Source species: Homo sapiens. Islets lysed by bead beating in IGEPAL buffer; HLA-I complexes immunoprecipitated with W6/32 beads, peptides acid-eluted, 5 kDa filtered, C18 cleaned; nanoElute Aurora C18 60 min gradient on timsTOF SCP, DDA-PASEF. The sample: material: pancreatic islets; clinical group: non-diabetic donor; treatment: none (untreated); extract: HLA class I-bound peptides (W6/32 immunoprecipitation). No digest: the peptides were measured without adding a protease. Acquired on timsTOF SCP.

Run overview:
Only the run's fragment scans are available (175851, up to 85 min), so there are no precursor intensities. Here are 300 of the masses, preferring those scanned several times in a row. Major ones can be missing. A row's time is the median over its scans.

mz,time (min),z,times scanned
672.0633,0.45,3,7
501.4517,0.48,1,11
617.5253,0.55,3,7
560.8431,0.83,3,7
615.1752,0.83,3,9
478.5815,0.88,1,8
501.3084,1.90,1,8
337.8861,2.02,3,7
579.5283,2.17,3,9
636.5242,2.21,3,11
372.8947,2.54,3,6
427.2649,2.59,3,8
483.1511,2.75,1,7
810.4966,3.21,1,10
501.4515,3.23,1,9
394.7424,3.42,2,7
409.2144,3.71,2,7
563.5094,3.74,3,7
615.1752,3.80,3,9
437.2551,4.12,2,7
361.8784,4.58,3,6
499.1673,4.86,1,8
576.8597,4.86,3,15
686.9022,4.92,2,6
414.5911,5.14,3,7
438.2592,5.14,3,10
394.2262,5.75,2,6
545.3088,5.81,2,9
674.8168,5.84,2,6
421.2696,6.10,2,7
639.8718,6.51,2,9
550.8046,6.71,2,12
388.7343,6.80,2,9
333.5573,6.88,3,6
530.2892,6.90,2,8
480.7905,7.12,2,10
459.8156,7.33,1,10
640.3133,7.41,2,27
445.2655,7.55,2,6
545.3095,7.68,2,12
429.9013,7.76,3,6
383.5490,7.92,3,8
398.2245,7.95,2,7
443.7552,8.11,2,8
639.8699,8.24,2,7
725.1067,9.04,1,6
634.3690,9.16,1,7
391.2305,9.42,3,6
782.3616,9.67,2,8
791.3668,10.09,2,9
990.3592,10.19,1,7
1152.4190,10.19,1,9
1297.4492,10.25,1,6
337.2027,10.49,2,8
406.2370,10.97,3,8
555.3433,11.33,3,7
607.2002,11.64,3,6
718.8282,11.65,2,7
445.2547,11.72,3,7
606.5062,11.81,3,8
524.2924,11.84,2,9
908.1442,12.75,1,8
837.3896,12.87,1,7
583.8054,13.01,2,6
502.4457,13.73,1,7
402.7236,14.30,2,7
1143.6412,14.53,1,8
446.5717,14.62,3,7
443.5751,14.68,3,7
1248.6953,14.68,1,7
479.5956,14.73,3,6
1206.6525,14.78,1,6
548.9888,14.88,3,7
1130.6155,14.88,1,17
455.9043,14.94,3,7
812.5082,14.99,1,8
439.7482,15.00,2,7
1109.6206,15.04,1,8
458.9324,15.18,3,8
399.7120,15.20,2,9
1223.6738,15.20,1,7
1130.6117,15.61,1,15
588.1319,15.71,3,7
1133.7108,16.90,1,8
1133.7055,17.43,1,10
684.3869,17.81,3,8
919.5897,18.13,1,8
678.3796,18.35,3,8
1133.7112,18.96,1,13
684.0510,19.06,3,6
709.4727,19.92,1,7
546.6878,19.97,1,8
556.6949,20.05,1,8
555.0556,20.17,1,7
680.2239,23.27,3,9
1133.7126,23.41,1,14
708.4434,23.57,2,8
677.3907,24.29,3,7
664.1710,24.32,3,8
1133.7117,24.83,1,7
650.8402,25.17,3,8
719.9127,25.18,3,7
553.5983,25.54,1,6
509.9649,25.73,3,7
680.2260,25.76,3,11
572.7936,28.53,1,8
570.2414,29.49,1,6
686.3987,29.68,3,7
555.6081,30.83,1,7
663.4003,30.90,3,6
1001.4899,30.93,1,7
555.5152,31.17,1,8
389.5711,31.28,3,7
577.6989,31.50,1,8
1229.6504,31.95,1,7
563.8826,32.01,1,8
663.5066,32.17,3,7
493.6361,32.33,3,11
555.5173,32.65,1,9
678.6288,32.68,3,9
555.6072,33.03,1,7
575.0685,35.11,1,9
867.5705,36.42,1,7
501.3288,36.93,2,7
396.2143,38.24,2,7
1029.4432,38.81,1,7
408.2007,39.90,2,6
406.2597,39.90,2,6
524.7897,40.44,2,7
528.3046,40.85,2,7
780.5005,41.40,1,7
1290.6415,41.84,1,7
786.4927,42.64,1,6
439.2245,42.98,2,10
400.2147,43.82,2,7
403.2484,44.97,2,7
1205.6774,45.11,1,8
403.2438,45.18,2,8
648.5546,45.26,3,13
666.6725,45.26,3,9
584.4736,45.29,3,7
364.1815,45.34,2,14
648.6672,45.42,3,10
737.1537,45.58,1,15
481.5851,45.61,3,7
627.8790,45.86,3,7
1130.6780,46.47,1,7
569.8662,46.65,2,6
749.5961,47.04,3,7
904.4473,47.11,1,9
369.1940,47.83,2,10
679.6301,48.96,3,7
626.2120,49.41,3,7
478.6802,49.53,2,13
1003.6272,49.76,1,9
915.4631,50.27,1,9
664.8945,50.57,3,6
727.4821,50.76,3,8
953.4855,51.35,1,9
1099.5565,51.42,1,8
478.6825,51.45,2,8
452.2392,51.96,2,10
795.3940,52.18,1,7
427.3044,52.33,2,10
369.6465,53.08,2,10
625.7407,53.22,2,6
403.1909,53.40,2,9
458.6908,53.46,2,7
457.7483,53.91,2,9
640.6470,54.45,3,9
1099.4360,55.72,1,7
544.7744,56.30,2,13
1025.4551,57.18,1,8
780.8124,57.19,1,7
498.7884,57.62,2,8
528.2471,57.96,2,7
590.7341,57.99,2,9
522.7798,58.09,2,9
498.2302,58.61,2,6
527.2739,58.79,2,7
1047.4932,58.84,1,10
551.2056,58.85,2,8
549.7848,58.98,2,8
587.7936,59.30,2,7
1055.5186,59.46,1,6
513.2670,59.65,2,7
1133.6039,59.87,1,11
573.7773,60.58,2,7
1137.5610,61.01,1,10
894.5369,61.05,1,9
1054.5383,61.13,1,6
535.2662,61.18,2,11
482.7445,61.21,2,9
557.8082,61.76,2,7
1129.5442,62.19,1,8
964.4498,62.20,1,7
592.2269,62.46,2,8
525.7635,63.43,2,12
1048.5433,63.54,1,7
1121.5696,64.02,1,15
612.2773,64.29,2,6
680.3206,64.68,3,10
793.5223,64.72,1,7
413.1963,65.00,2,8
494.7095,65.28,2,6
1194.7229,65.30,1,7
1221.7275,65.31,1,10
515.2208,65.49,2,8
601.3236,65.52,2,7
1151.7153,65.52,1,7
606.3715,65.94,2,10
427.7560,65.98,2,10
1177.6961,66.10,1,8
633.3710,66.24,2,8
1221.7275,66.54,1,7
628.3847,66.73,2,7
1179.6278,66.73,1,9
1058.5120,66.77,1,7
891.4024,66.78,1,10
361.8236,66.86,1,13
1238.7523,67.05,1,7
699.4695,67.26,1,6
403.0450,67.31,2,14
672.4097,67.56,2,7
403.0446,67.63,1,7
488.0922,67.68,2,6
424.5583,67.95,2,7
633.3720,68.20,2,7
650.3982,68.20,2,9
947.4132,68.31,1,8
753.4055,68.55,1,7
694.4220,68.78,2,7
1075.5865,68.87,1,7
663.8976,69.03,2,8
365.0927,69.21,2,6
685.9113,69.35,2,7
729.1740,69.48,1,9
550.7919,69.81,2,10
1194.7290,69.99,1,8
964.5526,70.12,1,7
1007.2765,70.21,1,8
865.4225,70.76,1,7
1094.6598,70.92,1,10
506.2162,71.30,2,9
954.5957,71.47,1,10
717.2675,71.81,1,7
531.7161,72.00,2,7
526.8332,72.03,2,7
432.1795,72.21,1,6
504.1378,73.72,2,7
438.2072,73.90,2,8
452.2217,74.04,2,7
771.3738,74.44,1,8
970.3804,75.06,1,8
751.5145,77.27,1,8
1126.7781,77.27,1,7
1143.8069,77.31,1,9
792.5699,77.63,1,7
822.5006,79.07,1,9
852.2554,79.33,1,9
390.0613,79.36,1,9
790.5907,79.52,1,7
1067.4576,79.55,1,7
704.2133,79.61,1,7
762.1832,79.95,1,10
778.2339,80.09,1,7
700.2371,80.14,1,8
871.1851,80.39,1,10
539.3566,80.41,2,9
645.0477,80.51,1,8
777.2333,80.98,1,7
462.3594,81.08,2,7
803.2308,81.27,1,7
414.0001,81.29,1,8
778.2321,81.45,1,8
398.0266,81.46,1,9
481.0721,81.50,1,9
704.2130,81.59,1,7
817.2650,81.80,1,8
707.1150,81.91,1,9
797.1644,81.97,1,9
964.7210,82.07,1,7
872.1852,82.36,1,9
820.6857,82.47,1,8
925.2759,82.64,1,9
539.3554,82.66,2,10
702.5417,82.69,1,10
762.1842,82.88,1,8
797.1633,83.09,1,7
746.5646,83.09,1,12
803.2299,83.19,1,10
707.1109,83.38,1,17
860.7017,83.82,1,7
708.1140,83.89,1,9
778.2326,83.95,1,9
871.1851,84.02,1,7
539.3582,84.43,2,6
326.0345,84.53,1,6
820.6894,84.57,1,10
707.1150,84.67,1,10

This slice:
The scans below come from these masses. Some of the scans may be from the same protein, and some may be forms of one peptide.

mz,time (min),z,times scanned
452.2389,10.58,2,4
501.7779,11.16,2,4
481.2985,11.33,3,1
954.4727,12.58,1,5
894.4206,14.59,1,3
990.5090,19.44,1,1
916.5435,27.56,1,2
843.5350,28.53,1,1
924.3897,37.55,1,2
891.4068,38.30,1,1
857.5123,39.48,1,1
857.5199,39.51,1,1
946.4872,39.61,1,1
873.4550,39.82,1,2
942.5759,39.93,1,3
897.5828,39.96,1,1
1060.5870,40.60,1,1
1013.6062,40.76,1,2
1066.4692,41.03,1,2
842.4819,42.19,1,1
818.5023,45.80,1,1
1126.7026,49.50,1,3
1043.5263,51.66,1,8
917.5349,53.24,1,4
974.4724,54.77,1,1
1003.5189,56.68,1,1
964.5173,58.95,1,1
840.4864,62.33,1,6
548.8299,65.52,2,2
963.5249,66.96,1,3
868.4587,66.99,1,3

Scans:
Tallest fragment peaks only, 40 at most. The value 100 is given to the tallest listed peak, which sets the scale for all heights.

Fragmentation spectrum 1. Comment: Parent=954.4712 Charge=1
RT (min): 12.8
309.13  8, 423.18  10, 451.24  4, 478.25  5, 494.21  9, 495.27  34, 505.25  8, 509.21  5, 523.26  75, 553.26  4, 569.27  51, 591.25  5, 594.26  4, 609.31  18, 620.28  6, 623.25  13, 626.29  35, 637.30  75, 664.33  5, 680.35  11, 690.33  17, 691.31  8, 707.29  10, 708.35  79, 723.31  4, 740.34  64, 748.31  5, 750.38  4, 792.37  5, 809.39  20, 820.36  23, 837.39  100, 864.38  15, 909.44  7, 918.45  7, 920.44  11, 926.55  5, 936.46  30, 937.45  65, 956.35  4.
Interpreted peaks: y5 (569.27) | y6 +G (626.29) | y7 +N (740.34) | b5 (523.26) | b6 +N (637.30) | b7 +A (708.35) | b8 +E (837.39) | y7-NH3 (723.31) | b5-H2O (505.25) | b6-NH3 (620.28) | b7-H2O (690.33) | b7-NH3 (691.31) | b8-NH3 (820.36) | a5 (495.27) | a6 (609.31) | a7 (680.35) | a8 (809.39) | parent-H2O (936.46) | parent-NH3 (937.45) | internal NGH (309.13) | internal NGHN (423.18)
Rank 1: TINGHNAEV
How sure: 0.99
From: Heterogeneous nuclear ribonucleoproteins A2/B1 (HNRNPA2B1, P22626)

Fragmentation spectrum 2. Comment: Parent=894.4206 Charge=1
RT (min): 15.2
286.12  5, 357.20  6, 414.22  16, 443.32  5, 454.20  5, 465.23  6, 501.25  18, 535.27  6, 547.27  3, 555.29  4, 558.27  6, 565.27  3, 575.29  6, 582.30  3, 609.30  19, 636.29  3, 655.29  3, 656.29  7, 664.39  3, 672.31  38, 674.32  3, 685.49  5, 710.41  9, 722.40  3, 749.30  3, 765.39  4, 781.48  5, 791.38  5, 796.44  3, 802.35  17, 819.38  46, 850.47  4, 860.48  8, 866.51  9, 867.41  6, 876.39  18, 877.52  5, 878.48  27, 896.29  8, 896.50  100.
Interpreted peaks: y6 (609.30) | b3 +GPM (286.12) | b4 +K (414.22) | b5 +S (501.25) | b6 +G (558.27) | b7 +N (672.31) | b8 +F (819.38) | b7-NH3 (655.29) | b8-NH3 (802.35) | a8 (791.38) | internal PMK (357.20)
Rank 1: GPMKSGNFG
How sure: 0.99
From: Heterogeneous nuclear ribonucleoproteins A2/B1 (HNRNPA2B1, P22626)

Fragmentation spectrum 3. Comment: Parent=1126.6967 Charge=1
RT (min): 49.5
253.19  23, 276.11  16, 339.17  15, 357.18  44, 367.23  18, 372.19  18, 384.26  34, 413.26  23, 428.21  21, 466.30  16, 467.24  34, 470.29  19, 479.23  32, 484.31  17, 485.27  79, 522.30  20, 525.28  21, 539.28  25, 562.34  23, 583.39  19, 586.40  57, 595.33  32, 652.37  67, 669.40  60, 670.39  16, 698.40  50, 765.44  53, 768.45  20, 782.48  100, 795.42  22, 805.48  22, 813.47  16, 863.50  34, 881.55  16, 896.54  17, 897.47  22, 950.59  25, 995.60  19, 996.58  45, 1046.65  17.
Interpreted peaks: y5 (586.40) | b6 (669.40) | b7 +L (782.48) | b8 +V (881.55) | b9 +N (995.60) | y6-NH3 (698.40) | y9-NH3 (996.58) | b6-NH3 (652.37) | b7-NH3 (765.44) | internal LNE-H2O (339.17) | internal LNE (357.18) | internal NEK (372.19) | internal ALNE (428.21) | internal EKLV (470.29) | internal LNEK (485.27) | b6 M+1 (670.39)
Rank 1: IALNEKLVNL
How sure: 0.95
From: Eukaryotic translation initiation factor 3 subunit F (EIF3F, O00303)

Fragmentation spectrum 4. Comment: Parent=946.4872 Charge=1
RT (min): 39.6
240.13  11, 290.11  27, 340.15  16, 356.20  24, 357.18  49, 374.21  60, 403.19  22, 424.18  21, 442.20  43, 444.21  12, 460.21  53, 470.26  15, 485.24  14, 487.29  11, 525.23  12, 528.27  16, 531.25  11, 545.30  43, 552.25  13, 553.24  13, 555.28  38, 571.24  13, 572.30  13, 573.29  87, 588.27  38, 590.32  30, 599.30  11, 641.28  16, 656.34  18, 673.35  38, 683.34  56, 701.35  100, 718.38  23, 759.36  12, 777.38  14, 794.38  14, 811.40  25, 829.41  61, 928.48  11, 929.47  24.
Interpreted peaks: y3 +QQV (374.21) | y4 +L (487.29) | b5 (460.21) | b6 +L (573.29) | b7 +Q (701.35) | b8 +Q (829.41) | y3-H2O (356.20) | y4-NH3 (470.26) | y7-NH3 (759.36) | b5-H2O (442.20) | b6-H2O (555.28) | b7-H2O (683.34) | b8-H2O (811.40) | a6 (545.30) | a7 (673.35) | parent-H2O (928.48) | parent-NH3 (929.47) | internal DLQ (357.18) | internal LSSD (403.19) | internal SDLQ (444.21) | internal DLQQ (485.24)
Rank 1: GLSSDLQQV
How sure: 0.99
From: Eukaryotic translation initiation factor 3 subunit F (EIF3F, O00303)

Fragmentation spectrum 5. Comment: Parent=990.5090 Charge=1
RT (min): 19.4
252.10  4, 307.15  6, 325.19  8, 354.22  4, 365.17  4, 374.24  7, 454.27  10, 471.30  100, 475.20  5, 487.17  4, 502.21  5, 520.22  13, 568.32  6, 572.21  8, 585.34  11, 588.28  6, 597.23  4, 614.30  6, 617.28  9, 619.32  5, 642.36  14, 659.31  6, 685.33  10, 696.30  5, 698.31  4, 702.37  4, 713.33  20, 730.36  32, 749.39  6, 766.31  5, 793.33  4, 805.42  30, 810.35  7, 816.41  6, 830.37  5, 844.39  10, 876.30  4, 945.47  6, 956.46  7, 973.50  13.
Interpreted peaks: y3 +LNK (374.24) | y4 +P (471.30) | y5 +N (585.34) | y6 +G (642.36) | y7 +Y (805.42) | b5 (520.22) | b6 +P (617.28) | b7 +L (730.36) | b8 +N (844.39) | y4-NH3 (454.27) | y5-NH3 (568.32) | b5-H2O (502.21) | b7-NH3 (713.33) | a7 (702.37) | a8 (816.41) | parent-NH3 (973.50) | internal NPL (325.19)
Rank 1: GQYGNPLNK
How sure: 0.98
From: Disintegrin and metalloproteinase domain-containing protein 10 (ADAM10, O14672)

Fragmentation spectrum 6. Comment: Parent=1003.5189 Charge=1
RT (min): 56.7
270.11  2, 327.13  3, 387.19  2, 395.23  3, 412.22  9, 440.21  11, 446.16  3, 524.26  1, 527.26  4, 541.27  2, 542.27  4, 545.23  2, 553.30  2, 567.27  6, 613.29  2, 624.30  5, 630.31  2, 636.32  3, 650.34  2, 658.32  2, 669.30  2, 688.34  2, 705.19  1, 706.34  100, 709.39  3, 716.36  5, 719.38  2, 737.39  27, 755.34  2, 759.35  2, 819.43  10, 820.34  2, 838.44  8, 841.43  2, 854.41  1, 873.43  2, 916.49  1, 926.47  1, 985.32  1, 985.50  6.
Interpreted peaks: y7 (706.34) | y8 +L (819.43) | y9 +P (916.49) | b4 (395.23) | b6 +GD (567.27) | b7 +G (624.30) | b8 +I (737.39) | b9 +T (838.44) | y7-H2O (688.34) | b8-H2O (719.38) | a8 (709.39) | parent-H2O (985.50) | internal PGD (270.11) | internal PGDG (327.13) | internal DGIT (387.19) | internal PGDGI (440.21) | internal PGDGIT (541.27)
Rank 1: SPLPGDGITF
How sure: 0.99
From: Probable palmitoyltransferase ZDHHC24 (ZDHHC24, Q6UX98)

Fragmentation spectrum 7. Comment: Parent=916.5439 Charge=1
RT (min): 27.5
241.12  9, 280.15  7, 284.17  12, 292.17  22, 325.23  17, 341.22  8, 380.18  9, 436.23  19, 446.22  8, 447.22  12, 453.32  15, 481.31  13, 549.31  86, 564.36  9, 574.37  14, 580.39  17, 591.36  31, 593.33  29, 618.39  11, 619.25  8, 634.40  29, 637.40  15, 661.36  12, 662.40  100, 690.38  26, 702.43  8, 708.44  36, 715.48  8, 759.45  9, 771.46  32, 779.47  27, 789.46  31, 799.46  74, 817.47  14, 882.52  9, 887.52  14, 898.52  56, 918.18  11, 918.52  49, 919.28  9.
Interpreted peaks: y4 (481.31) | y5 +V (580.39) | y6 +G (637.40) | y7 +A (708.44) | y8 +A (779.47) | b3 +HAA (280.15) | b5 +GV (436.23) | b6 +L (549.31) | b7 +L (662.40) | b8 +H (799.46) | a7 (634.40) | a8 (771.46) | parent-H2O (898.52) | internal AGVL (341.22)
Rank 1: HAAGVLLHV
How sure: 0.99
From: Probable palmitoyltransferase ZDHHC24 (ZDHHC24, Q6UX98)

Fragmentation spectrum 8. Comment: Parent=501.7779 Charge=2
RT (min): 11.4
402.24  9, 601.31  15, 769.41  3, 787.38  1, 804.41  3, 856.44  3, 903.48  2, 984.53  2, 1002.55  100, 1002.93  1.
Interpreted peaks: y4 (402.24) | y7 +MRD (804.41) | y8 +V (903.48) | b5 (601.31) | b7 +PA (769.41) | b8 +S (856.44) | y7-NH3 (787.38) | parent (1002.55)
Rank 1: VVMRDPASK
How sure: 0.99
From: Heterogeneous nuclear ribonucleoproteins A2/B1 (HNRNPA2B1, P22626)

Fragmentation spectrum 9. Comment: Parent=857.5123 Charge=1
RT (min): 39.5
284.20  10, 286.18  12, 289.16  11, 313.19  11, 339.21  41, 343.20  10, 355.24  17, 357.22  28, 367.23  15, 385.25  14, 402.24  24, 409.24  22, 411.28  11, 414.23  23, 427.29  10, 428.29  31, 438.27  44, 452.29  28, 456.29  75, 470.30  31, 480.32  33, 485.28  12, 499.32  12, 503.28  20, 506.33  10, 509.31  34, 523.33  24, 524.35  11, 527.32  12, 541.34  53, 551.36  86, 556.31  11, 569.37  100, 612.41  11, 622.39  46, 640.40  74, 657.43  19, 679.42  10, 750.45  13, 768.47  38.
Interpreted peaks: y3 +AQA (289.16) | y4 +L (402.24) | y5 +T (503.28) | b3 +VLA (284.20) | b4 +A (355.24) | b5 +T (456.29) | b6 +L (569.37) | b7 +A (640.40) | b8 +Q (768.47) | y5-H2O (485.28) | y6-H2O (556.31) | b5-H2O (438.27) | b6-H2O (551.36) | b7-H2O (622.39) | b8-H2O (750.45) | a5 (428.29) | a7 (612.41) | internal ATL (286.18) | internal LAQ (313.19) | internal LAAT (357.22) | internal TLAQ (414.23)
Rank 1: VLAATLAQA
How sure: 0.95
From: Laminin subunit beta-2 (LAMB2, P55268)

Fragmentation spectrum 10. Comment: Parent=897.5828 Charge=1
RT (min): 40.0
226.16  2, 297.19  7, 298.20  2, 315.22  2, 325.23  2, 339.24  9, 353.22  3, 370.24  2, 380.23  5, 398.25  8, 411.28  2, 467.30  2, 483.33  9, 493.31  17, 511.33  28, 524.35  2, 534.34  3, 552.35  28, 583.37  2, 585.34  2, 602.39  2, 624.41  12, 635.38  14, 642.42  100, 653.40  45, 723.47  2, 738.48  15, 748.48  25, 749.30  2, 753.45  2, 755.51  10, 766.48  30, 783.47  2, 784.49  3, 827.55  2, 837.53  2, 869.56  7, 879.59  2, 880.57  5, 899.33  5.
Interpreted peaks: y6 (642.42) | y7 +L (755.51) | b4 (353.22) | b6 +KA (552.35) | b7 +T (653.40) | b8 +I (766.48) | y6-H2O (624.41) | y7-NH3 (738.48) | b6-H2O (534.34) | b7-H2O (635.38) | b8-H2O (748.48) | a4 (325.23) | a6 (524.35) | internal PK (226.16) | internal PKA (297.19) | internal LPK (339.24) | internal PKAT (398.25) | internal PKATI (511.33) | internal PKA M+1 (298.20)
Rank 1: AALPKATIL
How sure: 0.99
From: Leucine-rich repeat-containing protein 59 (LRRC59, Q96AG4)

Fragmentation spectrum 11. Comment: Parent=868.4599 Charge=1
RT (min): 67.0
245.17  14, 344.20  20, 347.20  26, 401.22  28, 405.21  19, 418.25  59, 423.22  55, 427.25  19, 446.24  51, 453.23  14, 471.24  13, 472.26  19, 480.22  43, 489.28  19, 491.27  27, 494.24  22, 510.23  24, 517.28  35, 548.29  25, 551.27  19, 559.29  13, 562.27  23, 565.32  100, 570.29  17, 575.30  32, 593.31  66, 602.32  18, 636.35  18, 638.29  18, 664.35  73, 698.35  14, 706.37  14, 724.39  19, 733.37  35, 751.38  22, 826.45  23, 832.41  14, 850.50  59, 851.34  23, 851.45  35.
Interpreted peaks: y4 (423.22) | y5 +F (570.29) | y7 +AG (698.35) | b5 (446.24) | b6 +F (593.31) | b7 +A (664.35) | b8 +S (751.38) | y4-H2O (405.21) | b6-H2O (575.30) | b8-H2O (733.37) | a5 (418.25) | a6 (565.32) | a7 (636.35) | parent-NH3 (851.45)
Rank 1: GLAGFFASV
How sure: 0.99
From: Equilibrative nucleoside transporter 1 (SLC29A1, Q99808)

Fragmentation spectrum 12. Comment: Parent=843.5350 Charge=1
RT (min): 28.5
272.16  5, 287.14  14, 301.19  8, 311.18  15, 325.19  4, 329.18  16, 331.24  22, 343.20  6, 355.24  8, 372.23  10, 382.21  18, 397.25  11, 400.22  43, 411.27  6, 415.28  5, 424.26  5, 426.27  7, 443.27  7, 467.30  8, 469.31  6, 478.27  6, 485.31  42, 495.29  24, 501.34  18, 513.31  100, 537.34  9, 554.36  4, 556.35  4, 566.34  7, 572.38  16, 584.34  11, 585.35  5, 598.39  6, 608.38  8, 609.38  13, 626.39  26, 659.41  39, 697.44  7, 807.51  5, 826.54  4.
Interpreted peaks: y3 +IAK (331.24) | y5 +GL (501.34) | y6 +A (572.38) | b3 +SAL (272.16) | b4 +A (343.20) | b5 +G (400.22) | b6 +L (513.31) | b7 +I (626.39) | b8 +A (697.44) | b4-H2O (325.19) | b5-H2O (382.21) | b6-H2O (495.29) | b7-H2O (608.38) | a5 (372.23) | a6 (485.31) | a7 (598.39) | internal LAGL (355.24)
Rank 1: SALAGLIAK
How sure: 0.65
Other candidates: AISAGLIAK, probability 0.20
Different peptides fit this precursor.

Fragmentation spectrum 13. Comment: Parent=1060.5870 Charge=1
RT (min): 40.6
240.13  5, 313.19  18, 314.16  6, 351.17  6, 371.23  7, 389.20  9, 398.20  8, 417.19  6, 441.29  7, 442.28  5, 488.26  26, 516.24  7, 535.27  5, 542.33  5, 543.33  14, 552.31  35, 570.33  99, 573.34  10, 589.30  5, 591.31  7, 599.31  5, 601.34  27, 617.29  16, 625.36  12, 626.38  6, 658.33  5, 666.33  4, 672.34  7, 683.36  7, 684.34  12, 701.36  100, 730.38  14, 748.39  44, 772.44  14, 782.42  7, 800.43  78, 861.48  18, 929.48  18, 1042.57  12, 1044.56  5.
Interpreted peaks: y6 (748.39) | y7 +I (861.48) | b3 +AQI (313.19) | b4 +K (441.29) | b5 +E (570.33) | b6 +M (701.36) | b7 +V (800.43) | b8 +E (929.48) | y6-H2O (730.38) | b5-H2O (552.31) | b6-H2O (683.36) | b6-NH3 (684.34) | b7-H2O (782.42) | a5 (542.33) | a7 (772.44) | parent-H2O (1042.57) | internal IKE (371.23) | internal KEMV (488.26)
Rank 1: AQIKEMVEL
How sure: 0.99
From: Transitional endoplasmic reticulum ATPase (VCP, P55072)

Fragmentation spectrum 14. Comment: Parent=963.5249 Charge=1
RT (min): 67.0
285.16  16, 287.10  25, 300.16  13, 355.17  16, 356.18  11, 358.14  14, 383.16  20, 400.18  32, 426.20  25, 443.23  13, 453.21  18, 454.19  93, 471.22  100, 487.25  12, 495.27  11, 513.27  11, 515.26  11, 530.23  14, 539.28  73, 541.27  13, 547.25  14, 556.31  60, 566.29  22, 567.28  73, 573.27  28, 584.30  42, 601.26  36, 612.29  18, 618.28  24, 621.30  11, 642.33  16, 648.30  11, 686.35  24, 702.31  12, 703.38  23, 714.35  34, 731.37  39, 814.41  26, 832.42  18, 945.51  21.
Interpreted peaks: b3 +ALD (300.16) | b5 +NG (471.22) | b6 +L (584.30) | b7 +F (731.37) | b8 +T (832.42) | b5-H2O (453.21) | b5-NH3 (454.19) | b6-H2O (566.29) | b6-NH3 (567.28) | b7-NH3 (714.35) | b8-H2O (814.41) | a5 (443.23) | a6 (556.31) | a7 (703.38) | parent-H2O (945.51) | internal NGL (285.16) | internal DNG (287.10) | internal LDNG (400.18)
Rank 1: ALDNGLFTL
How sure: 0.99
From: Protein FRG1 (FRG1, Q14331)

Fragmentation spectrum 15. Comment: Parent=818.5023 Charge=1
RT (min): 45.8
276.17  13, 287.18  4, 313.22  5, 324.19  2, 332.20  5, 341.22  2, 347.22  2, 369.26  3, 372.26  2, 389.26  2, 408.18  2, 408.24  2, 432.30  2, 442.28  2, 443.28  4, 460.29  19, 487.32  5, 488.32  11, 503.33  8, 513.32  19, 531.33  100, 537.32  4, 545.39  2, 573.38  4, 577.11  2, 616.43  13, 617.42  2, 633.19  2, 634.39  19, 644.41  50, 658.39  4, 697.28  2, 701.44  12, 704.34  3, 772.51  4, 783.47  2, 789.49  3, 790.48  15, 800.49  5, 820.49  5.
Interpreted peaks: y5 (487.32) | y6 +F (634.39) | b3 +ALF (332.20) | b4 +K (460.29) | b5 +A (531.33) | b6 +I (644.41) | b7 +G (701.44) | y4-H2O (341.22) | b4-H2O (442.28) | b5-H2O (513.32) | a4 (432.30) | a5 (503.33) | parent-H2O (800.49) | internal FK (276.17) | internal KAI (313.22) | internal LFK (389.26)
Rank 1: ALFKAIGV
How sure: 0.90
From: Transitional endoplasmic reticulum ATPase (VCP, P55072)

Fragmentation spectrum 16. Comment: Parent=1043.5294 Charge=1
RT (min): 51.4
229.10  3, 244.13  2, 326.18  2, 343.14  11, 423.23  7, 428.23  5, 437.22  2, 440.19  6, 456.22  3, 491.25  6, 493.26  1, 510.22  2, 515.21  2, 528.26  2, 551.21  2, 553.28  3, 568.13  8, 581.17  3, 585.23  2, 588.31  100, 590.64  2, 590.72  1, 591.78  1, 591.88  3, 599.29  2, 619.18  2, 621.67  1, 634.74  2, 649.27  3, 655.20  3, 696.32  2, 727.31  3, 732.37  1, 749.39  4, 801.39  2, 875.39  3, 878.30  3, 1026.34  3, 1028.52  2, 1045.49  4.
Interpreted peaks: y4 (491.25) | y5 +P (588.31) | b2 +NN (229.10) | b3 +N (343.14) | b4 +I (456.22) | b5 +P (553.28) | b7 +PV (749.39) | b7-NH3 (732.37) | a4 (428.23) | internal PVE (326.18) | internal PPVE (423.23)
Rank 1: NNNIPPVEF
How sure: 0.99
From: Nucleoporin p54 (NUP54, Q7Z3B4)

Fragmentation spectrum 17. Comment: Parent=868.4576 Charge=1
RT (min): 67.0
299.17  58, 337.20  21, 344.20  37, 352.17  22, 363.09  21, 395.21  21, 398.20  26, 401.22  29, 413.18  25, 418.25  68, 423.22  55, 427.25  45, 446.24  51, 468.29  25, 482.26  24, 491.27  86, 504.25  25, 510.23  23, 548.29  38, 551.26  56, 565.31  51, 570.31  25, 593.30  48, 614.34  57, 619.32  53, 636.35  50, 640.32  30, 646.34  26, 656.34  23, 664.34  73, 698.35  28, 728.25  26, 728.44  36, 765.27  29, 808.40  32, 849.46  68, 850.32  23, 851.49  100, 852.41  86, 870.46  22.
Same precursor as scan 11 and at about the same time. Shared peaks include that scan's b5, b6, b7, y4 and y7.
Interpreted peaks: y4 (423.22) | y5 +F (570.31) | y7 +AG (698.35) | b4 (299.17) | b5 +F (446.24) | b6 +F (593.30) | b7 +A (664.34) | b7-H2O (646.34) | a6 (565.31) | a7 (636.35)
Rank 1: GLAGFFASV
How sure: 0.95
From: Equilibrative nucleoside transporter 1 (SLC29A1, Q99808)

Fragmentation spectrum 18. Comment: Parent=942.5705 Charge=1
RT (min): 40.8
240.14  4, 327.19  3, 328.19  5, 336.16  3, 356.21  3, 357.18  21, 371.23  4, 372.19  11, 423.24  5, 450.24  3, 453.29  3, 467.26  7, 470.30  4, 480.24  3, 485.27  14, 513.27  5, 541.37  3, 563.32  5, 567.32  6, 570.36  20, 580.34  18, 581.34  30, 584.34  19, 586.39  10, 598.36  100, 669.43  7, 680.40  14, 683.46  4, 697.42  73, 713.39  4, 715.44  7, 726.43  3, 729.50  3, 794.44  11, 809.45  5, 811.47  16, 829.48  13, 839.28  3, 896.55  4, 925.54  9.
Relative to scan 3, the neutral mass is about 184.13 Da lighter. Shared peaks include that scan's y5. Moved by the same mass: that scan's b6 to 485.27 (b4 here), b7 to 598.36 (b5 here), b8 to 697.42 (b6 here), b9 to 811.47 (b7 here).
Interpreted peaks: y5 (586.39) | y6 +E (715.44) | y7 +N (829.48) | b3 +LNE (357.18) | b4 +K (485.27) | b5 +L (598.36) | b6 +V (697.42) | b7 +N (811.47) | b4-H2O (467.26) | b5-H2O (580.34) | b5-NH3 (581.34) | b6-NH3 (680.40) | b7-NH3 (794.44) | a5 (570.36) | a6 (669.43) | parent-NH3 (925.54) | internal EKL (371.23) | internal NEK (372.19) | internal EKLV (470.30)
Rank 1: LNEKLVNL
How sure: 0.95
From: Eukaryotic translation initiation factor 3 subunit F (EIF3F, O00303)

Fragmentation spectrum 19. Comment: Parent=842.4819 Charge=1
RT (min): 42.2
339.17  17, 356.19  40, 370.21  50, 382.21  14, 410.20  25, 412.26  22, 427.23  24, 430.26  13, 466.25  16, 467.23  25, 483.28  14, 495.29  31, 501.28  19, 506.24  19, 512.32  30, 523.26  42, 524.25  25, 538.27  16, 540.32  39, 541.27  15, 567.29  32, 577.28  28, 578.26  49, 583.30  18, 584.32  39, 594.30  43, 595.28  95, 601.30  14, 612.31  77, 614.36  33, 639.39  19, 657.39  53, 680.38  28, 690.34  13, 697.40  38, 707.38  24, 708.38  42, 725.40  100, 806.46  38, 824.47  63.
Interpreted peaks: y7 (657.39) | b4 (356.19) | b6 +GQ (541.27) | b7 +A (612.31) | b8 +L (725.40) | y4-H2O (412.26) | b4-NH3 (339.17) | b6-H2O (523.26) | b6-NH3 (524.25) | b7-H2O (594.30) | b7-NH3 (595.28) | b8-H2O (707.38) | a7 (584.32) | a8 (697.40) | parent-H2O (824.47) | internal LGQA (370.21)
Rank 1: GQGLGQALV
How sure: 0.60
Other candidates: NQLQGAIV, probability 0.40
Different peptides fit this precursor.
From: RNA-binding protein 12 (RBM12, Q9NTZ6), if the peptide is right

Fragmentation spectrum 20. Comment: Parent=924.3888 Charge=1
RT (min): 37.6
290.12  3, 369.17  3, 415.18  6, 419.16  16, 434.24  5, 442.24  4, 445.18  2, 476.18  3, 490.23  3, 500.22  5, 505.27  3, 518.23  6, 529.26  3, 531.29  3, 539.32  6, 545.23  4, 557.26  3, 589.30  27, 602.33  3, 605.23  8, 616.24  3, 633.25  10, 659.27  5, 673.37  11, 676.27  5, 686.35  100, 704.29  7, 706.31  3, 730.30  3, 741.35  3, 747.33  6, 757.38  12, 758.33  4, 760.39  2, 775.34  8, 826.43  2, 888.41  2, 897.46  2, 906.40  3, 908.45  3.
Interpreted peaks: y7 (706.31) | b3 +SMA (290.12) | b4 +E (419.16) | b5 +V (518.23) | b6 +D (633.25) | b7 +A (704.29) | b8 +A (775.34) | b5-H2O (500.22) | a5 (490.23) | a8 (747.33) | parent-H2O (906.40)
Rank 1: SMAEVDAAM
How sure: 0.99
From: Heterogeneous nuclear ribonucleoproteins A2/B1 (HNRNPA2B1, P22626)

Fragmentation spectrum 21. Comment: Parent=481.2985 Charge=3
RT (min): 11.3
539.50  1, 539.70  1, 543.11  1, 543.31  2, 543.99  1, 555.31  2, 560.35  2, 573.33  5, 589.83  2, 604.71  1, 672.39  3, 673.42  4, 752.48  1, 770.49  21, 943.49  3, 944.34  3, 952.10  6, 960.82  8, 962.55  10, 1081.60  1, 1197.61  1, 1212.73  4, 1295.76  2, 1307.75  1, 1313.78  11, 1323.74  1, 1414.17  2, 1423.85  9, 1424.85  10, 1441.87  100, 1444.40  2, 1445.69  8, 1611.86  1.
Interpreted peaks: y4 (560.35) | y6 +PL (770.49) | y10 (1212.73) | y11 +T (1313.78) | b5 (573.33) | b6 +V (672.39) | b11 (1295.76) | y6-H2O (752.48) | b5-H2O (555.31) | parent (1441.87)
Rank 1: KTLETVPLERKK
How sure: 0.99
From: Heterogeneous nuclear ribonucleoproteins A2/B1 (HNRNPA2B1, P22626)

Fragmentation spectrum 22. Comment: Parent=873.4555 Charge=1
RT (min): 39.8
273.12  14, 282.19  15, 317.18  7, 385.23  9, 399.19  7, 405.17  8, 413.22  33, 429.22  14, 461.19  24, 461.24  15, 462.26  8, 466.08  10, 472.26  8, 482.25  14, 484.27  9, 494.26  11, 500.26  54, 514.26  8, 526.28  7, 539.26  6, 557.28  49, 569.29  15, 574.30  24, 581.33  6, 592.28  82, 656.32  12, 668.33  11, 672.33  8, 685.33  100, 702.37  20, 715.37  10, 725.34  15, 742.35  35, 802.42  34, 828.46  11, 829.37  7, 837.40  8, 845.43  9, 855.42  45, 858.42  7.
Interpreted peaks: y5 (461.24) | y6 +M (592.28) | y8 +PI (802.42) | b3 +API (282.19) | b4 +M (413.22) | b5 +S (500.26) | b6 +G (557.28) | b7 +Q (685.33) | b8 +G (742.35) | b5-H2O (482.25) | b6-H2O (539.26) | a4 (385.23) | a5 (472.26) | internal SGQ (273.12) | internal PIMS (429.22)
Rank 1: APIMSGQGL
How sure: 0.99
From: Equilibrative nucleoside transporter 1 (SLC29A1, Q99808)

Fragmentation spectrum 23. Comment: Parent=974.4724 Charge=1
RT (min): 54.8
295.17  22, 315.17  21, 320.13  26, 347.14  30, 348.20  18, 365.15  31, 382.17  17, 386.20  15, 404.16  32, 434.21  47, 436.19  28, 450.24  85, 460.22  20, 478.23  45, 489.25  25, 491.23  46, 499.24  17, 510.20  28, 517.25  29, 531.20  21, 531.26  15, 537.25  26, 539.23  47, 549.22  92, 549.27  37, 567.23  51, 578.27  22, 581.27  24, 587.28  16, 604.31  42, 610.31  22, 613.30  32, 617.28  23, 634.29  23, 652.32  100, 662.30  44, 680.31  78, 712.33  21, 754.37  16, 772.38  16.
Interpreted peaks: y2 +YL (295.17) | b5 (510.20) | b6 +G (567.23) | b7 +I (680.31) | y7-H2O (754.37) | b6-H2O (549.22) | b7-H2O (662.30) | a6 (539.23) | a7 (652.32) | internal GSGI (315.17) | internal YGSG (365.15)
Rank 1: AMYGSGIYL
How sure: 0.99
From: Protein mono-ADP-ribosyltransferase PARP8 (PARP8, Q8N3A8)

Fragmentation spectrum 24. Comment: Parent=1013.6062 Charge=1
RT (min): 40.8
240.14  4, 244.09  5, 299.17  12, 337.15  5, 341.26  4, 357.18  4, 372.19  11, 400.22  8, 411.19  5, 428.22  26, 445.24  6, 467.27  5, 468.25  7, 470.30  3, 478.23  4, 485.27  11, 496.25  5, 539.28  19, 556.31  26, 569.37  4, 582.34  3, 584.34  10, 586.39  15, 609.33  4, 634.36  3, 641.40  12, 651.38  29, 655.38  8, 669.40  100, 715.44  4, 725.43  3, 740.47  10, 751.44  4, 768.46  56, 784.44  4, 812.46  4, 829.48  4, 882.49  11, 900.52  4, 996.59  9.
Against scan 18, this peptide measures about 71.04 Da heavier. Shared peaks include that scan's y5, y6 and y7. Shifted by that mass: scan 18's b3 to 428.22 (b4 here), b4 to 556.31 (b5 here), b5 to 669.40 (b6 here), b6 to 768.46 (b7 here).
Interpreted peaks: y5 (586.39) | y6 +E (715.44) | y7 +N (829.48) | b3 +ALN (299.17) | b4 +E (428.22) | b5 +K (556.31) | b6 +L (669.40) | b7 +V (768.46) | y5-NH3 (569.37) | y7-NH3 (812.46) | b4-NH3 (411.19) | b5-NH3 (539.28) | b6-H2O (651.38) | b7-NH3 (751.44) | a4 (400.22) | a6 (641.40) | a7 (740.47) | internal NE (244.09) | internal KLV (341.26) | internal NEK (372.19) | internal EKLV (470.30) | internal LNEK (485.27)
Rank 1: ALNEKLVNL
How sure: 0.99
From: Eukaryotic translation initiation factor 3 subunit F (EIF3F, O00303)

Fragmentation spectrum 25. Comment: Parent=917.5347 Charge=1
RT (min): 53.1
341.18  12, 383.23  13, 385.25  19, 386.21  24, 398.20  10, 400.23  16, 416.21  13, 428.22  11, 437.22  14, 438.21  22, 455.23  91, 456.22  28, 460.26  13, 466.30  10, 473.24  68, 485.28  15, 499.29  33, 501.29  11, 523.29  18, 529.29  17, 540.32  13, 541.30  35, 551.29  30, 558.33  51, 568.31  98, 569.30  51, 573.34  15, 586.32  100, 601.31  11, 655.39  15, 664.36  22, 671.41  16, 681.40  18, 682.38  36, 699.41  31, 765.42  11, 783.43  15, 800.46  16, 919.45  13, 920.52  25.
Interpreted peaks: b4 (416.21) | b5 +G (473.24) | b6 +I (586.32) | b7 +I (699.41) | b4-H2O (398.20) | b5-H2O (455.23) | b6-H2O (568.31) | b7-H2O (681.40) | b7-NH3 (682.38) | b8-NH3 (783.43) | a6 (558.33) | a7 (671.41) | internal TGII (385.25) | internal LNTG (386.21) | b6-H2O M+1 (569.30)
Rank 1: SLNTGIITV
How sure: 0.95
From: Disintegrin and metalloproteinase domain-containing protein 10 (ADAM10, O14672)

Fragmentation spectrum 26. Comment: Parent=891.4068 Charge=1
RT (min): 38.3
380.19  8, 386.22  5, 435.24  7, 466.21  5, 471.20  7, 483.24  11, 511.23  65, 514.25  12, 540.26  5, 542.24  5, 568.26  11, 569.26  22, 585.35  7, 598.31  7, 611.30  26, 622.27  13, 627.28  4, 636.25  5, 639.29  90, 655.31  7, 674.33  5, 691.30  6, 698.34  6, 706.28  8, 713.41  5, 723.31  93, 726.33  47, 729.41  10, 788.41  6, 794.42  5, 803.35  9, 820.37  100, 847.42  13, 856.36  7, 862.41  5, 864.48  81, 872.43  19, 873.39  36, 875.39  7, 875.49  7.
Interpreted peaks: y7 (723.31) | y8 +P (820.37) | b4 (380.19) | b5 +M (511.23) | b6 +G (568.26) | b7 +A (639.29) | b8 +S (726.33) | y7-NH3 (706.28) | b7-NH3 (622.27) | a5 (483.24) | a6 (540.26) | a7 (611.30) | a8 (698.34) | parent-H2O (873.39) | internal PNMGA (471.20)
Rank 1: APPNMGASF
How sure: 0.99
From: RNA-binding protein 12 (RBM12, Q9NTZ6)

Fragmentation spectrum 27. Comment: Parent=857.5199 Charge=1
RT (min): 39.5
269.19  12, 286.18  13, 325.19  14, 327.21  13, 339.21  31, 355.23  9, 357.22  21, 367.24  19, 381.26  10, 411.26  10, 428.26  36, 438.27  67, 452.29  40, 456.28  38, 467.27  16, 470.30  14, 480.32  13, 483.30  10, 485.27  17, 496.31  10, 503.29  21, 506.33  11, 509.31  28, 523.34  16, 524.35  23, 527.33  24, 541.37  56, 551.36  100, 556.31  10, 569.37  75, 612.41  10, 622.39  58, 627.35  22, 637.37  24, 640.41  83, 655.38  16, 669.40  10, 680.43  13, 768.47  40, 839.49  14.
The same precursor as scan 9 and at about the same time. The peaks in common include scan 9's b4, b5, b6, b7, b8 and y5.
Interpreted peaks: y5 (503.29) | b4 (355.23) | b5 +T (456.28) | b6 +L (569.37) | b7 +A (640.41) | b8 +Q (768.47) | y5-H2O (485.27) | y6-H2O (556.31) | y7-H2O (627.35) | b5-H2O (438.27) | b6-H2O (551.36) | b7-H2O (622.39) | a6 (541.37) | a7 (612.41) | parent-H2O (839.49) | internal LAAT (357.22)
Rank 1: VLAATLAQA
How sure: 0.90
Other candidates: LAIGTLAQA, probability 0.05
Different peptides fit this precursor.
From: Laminin subunit beta-2 (LAMB2, P55268)

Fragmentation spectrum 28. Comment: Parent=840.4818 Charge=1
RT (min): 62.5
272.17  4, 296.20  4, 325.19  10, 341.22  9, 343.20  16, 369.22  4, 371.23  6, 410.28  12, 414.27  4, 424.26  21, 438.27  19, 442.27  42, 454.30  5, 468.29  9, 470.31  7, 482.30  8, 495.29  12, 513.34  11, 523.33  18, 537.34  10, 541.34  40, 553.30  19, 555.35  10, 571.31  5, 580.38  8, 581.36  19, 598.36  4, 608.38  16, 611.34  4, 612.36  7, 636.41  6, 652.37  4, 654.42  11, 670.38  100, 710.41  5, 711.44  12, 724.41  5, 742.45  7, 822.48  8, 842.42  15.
Interpreted peaks: y7 (670.38) | b4 (325.19) | b5 +L (438.27) | b6 +G (495.29) | b7 +L (608.38) | y7-H2O (652.37) | a5 (410.28) | a7 (580.38) | parent-H2O (822.48) | internal GLGL (341.22) | internal PGLGLD (553.30)
Rank 1: GLPGLGLDV
How sure: 0.99
From: RNA-binding protein 12 (RBM12, Q9NTZ6)

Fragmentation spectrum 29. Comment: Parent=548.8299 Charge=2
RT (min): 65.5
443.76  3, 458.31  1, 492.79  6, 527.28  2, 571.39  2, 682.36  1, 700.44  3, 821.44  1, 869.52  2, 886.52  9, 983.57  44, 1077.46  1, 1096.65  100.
Interpreted peaks: y4 (458.31) | y5 +L (571.39) | y6 +E (700.44) | y7 +W (886.52) | y7++ (443.76) | y8 +P (983.57) | parent (1096.65) | internal PWELR (682.36)
Rank 1: LPWELRLGL
How sure: 0.99
From: Laminin subunit beta-2 (LAMB2, P55268)

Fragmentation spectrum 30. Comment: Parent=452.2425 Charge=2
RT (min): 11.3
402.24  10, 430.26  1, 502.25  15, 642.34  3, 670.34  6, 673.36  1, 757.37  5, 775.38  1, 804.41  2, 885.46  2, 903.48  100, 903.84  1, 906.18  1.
Relative to scan 8, this peptide measures about 99.07 Da lighter. Shared peaks include scan 8's y4 and y7. Shifted by that mass: that scan's b5 to 502.25 (b4 here), b7 to 670.34 (b6 here), b8 to 757.37 (b7 here).
Interpreted peaks: y4 (402.24) | y6 +RD (673.36) | y7 +M (804.41) | b4 (502.25) | b6 +PA (670.34) | b7 +S (757.37) | a6 (642.34) | parent (903.48)
Rank 1: VMRDPASK
How sure: 0.99
From: Heterogeneous nuclear ribonucleoproteins A2/B1 (HNRNPA2B1, P22626)

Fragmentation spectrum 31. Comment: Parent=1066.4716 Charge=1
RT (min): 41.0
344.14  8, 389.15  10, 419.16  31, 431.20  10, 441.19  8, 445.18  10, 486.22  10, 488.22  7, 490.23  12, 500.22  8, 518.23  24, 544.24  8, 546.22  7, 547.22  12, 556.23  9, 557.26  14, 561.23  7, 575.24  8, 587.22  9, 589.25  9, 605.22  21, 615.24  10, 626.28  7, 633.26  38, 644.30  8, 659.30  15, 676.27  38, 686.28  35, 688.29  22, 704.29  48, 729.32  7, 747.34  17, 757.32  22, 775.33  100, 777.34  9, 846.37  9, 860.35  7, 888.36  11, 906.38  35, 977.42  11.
Against scan 20, the neutral mass is about 142.08 Da heavier. Recurring here: scan 20's b4, b5, b6, b7 and b8.
Interpreted peaks: y8 (777.34) | b4 (419.16) | b5 +V (518.23) | b6 +D (633.26) | b7 +A (704.29) | b8 +A (775.33) | b9 +M (906.38) | b10 +A (977.42) | b5-H2O (500.22) | b6-H2O (615.24) | b7-H2O (686.28) | b8-H2O (757.32) | b9-H2O (888.36) | a5 (490.23) | a8 (747.34) | internal EVD (344.14) | internal DAAM (389.15) | internal MAEV (431.20)
Rank 1: SMAEVDAAMAA
How sure: 0.99
From: Heterogeneous nuclear ribonucleoproteins A2/B1 (HNRNPA2B1, P22626)

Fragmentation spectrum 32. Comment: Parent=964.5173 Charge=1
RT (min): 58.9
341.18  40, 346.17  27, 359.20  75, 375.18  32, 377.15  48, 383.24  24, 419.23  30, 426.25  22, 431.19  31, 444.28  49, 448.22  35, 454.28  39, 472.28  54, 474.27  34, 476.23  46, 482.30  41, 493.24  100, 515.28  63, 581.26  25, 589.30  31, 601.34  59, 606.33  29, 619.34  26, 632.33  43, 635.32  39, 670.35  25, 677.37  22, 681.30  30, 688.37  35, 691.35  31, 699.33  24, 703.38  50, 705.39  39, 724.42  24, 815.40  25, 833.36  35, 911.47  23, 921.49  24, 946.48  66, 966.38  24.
Interpreted peaks: y3 +NNV (346.17) | y4 +F (493.24) | y5 +I (606.33) | y6 +A (677.37) | b4 (359.20) | b5 +I (472.28) | b6 +F (619.34) | y4-NH3 (476.23) | y5-NH3 (589.30) | b4-H2O (341.18) | b5-H2O (454.28) | b6-H2O (601.34) | a5 (444.28) | parent-H2O (946.48) | internal SAIF (419.23)
Rank 1: SLSAIFNNV
How sure: 0.98
From: Equilibrative nucleoside transporter 1 (SLC29A1, Q99808)

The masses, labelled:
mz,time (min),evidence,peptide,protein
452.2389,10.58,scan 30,VMRDPASK,HNRNPA2B1
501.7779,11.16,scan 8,VVMRDPASK,HNRNPA2B1
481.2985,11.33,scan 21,KTLETVPLERKK,HNRNPA2B1
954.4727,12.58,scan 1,TINGHNAEV,HNRNPA2B1
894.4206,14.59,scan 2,GPMKSGNFG,HNRNPA2B1
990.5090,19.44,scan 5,GQYGNPLNK,ADAM10
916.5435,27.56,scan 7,HAAGVLLHV,ZDHHC24
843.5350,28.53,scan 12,SALAGLIAK (uncertain),-
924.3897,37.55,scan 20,SMAEVDAAM,HNRNPA2B1
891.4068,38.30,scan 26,APPNMGASF,RBM12
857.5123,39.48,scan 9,VLAATLAQA,LAMB2
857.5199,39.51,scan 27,VLAATLAQA,LAMB2
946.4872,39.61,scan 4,GLSSDLQQV,EIF3F
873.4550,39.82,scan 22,APIMSGQGL,SLC29A1
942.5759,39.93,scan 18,LNEKLVNL,EIF3F
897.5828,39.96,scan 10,AALPKATIL,LRRC59
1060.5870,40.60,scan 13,AQIKEMVEL,VCP
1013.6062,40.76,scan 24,ALNEKLVNL,EIF3F
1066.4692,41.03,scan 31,SMAEVDAAMAA,HNRNPA2B1
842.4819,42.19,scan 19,GQGLGQALV (uncertain),"RBM12, if the peptide is right"
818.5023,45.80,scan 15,ALFKAIGV,VCP
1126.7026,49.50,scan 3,IALNEKLVNL,EIF3F
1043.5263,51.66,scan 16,NNNIPPVEF,NUP54
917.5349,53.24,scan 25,SLNTGIITV,ADAM10
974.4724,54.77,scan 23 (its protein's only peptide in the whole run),AMYGSGIYL,PARP8 (rests on one peptide)
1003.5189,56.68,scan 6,SPLPGDGITF,ZDHHC24
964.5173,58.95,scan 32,SLSAIFNNV,SLC29A1
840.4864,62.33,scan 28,GLPGLGLDV,RBM12
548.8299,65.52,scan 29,LPWELRLGL,LAMB2
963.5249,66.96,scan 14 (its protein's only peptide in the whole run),ALDNGLFTL,FRG1 (rests on one peptide)
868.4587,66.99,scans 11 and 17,GLAGFFASV,SLC29A1

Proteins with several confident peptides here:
- Scans 1, 2, 8, 20, 21, 30 and 31: 7 peptides of Heterogeneous nuclear ribonucleoproteins A2/B1 (HNRNPA2B1, P22626). These scans cover residues 3-14, 51-59, 71-81, 176-184 and 314-322 of its 353 residues.
- Scans 3, 4, 18 and 24: 4 peptides of Eukaryotic translation initiation factor 3 subunit F (EIF3F, O00303). These scans cover residues 264-272 and 348-357 of its 357 residues.
- Scans 5 and 25: 2 peptides of Disintegrin and metalloproteinase domain-containing protein 10 (ADAM10, O14672). These scans cover residues 19-27 and 357-365 of its 748 residues.
- Scans 6 and 7: 2 peptides of Probable palmitoyltransferase ZDHHC24 (ZDHHC24, Q6UX98). These scans cover residues 145-153 and 264-273 of its 284 residues.
- Scans 9, 27 and 29: 2 peptides of Laminin subunit beta-2 (LAMB2, P55268). These scans cover residues 14-22 and 26-34 of its 1798 residues.
- Scans 11, 17, 22 and 32: 3 peptides of Equilibrative nucleoside transporter 1 (SLC29A1, Q99808). These scans cover residues 75-83 and 174-189 of its 456 residues.
- Scans 13 and 15: 2 peptides of Transitional endoplasmic reticulum ATPase (VCP, P55072). These scans cover residues 214-222 and 228-235 of its 806 residues.
- Scans 26 and 28: 2 peptides of RNA-binding protein 12 (RBM12, Q9NTZ6). These scans cover residues 158-166 and 761-769 of its 932 residues. Scan 19 may belong here too.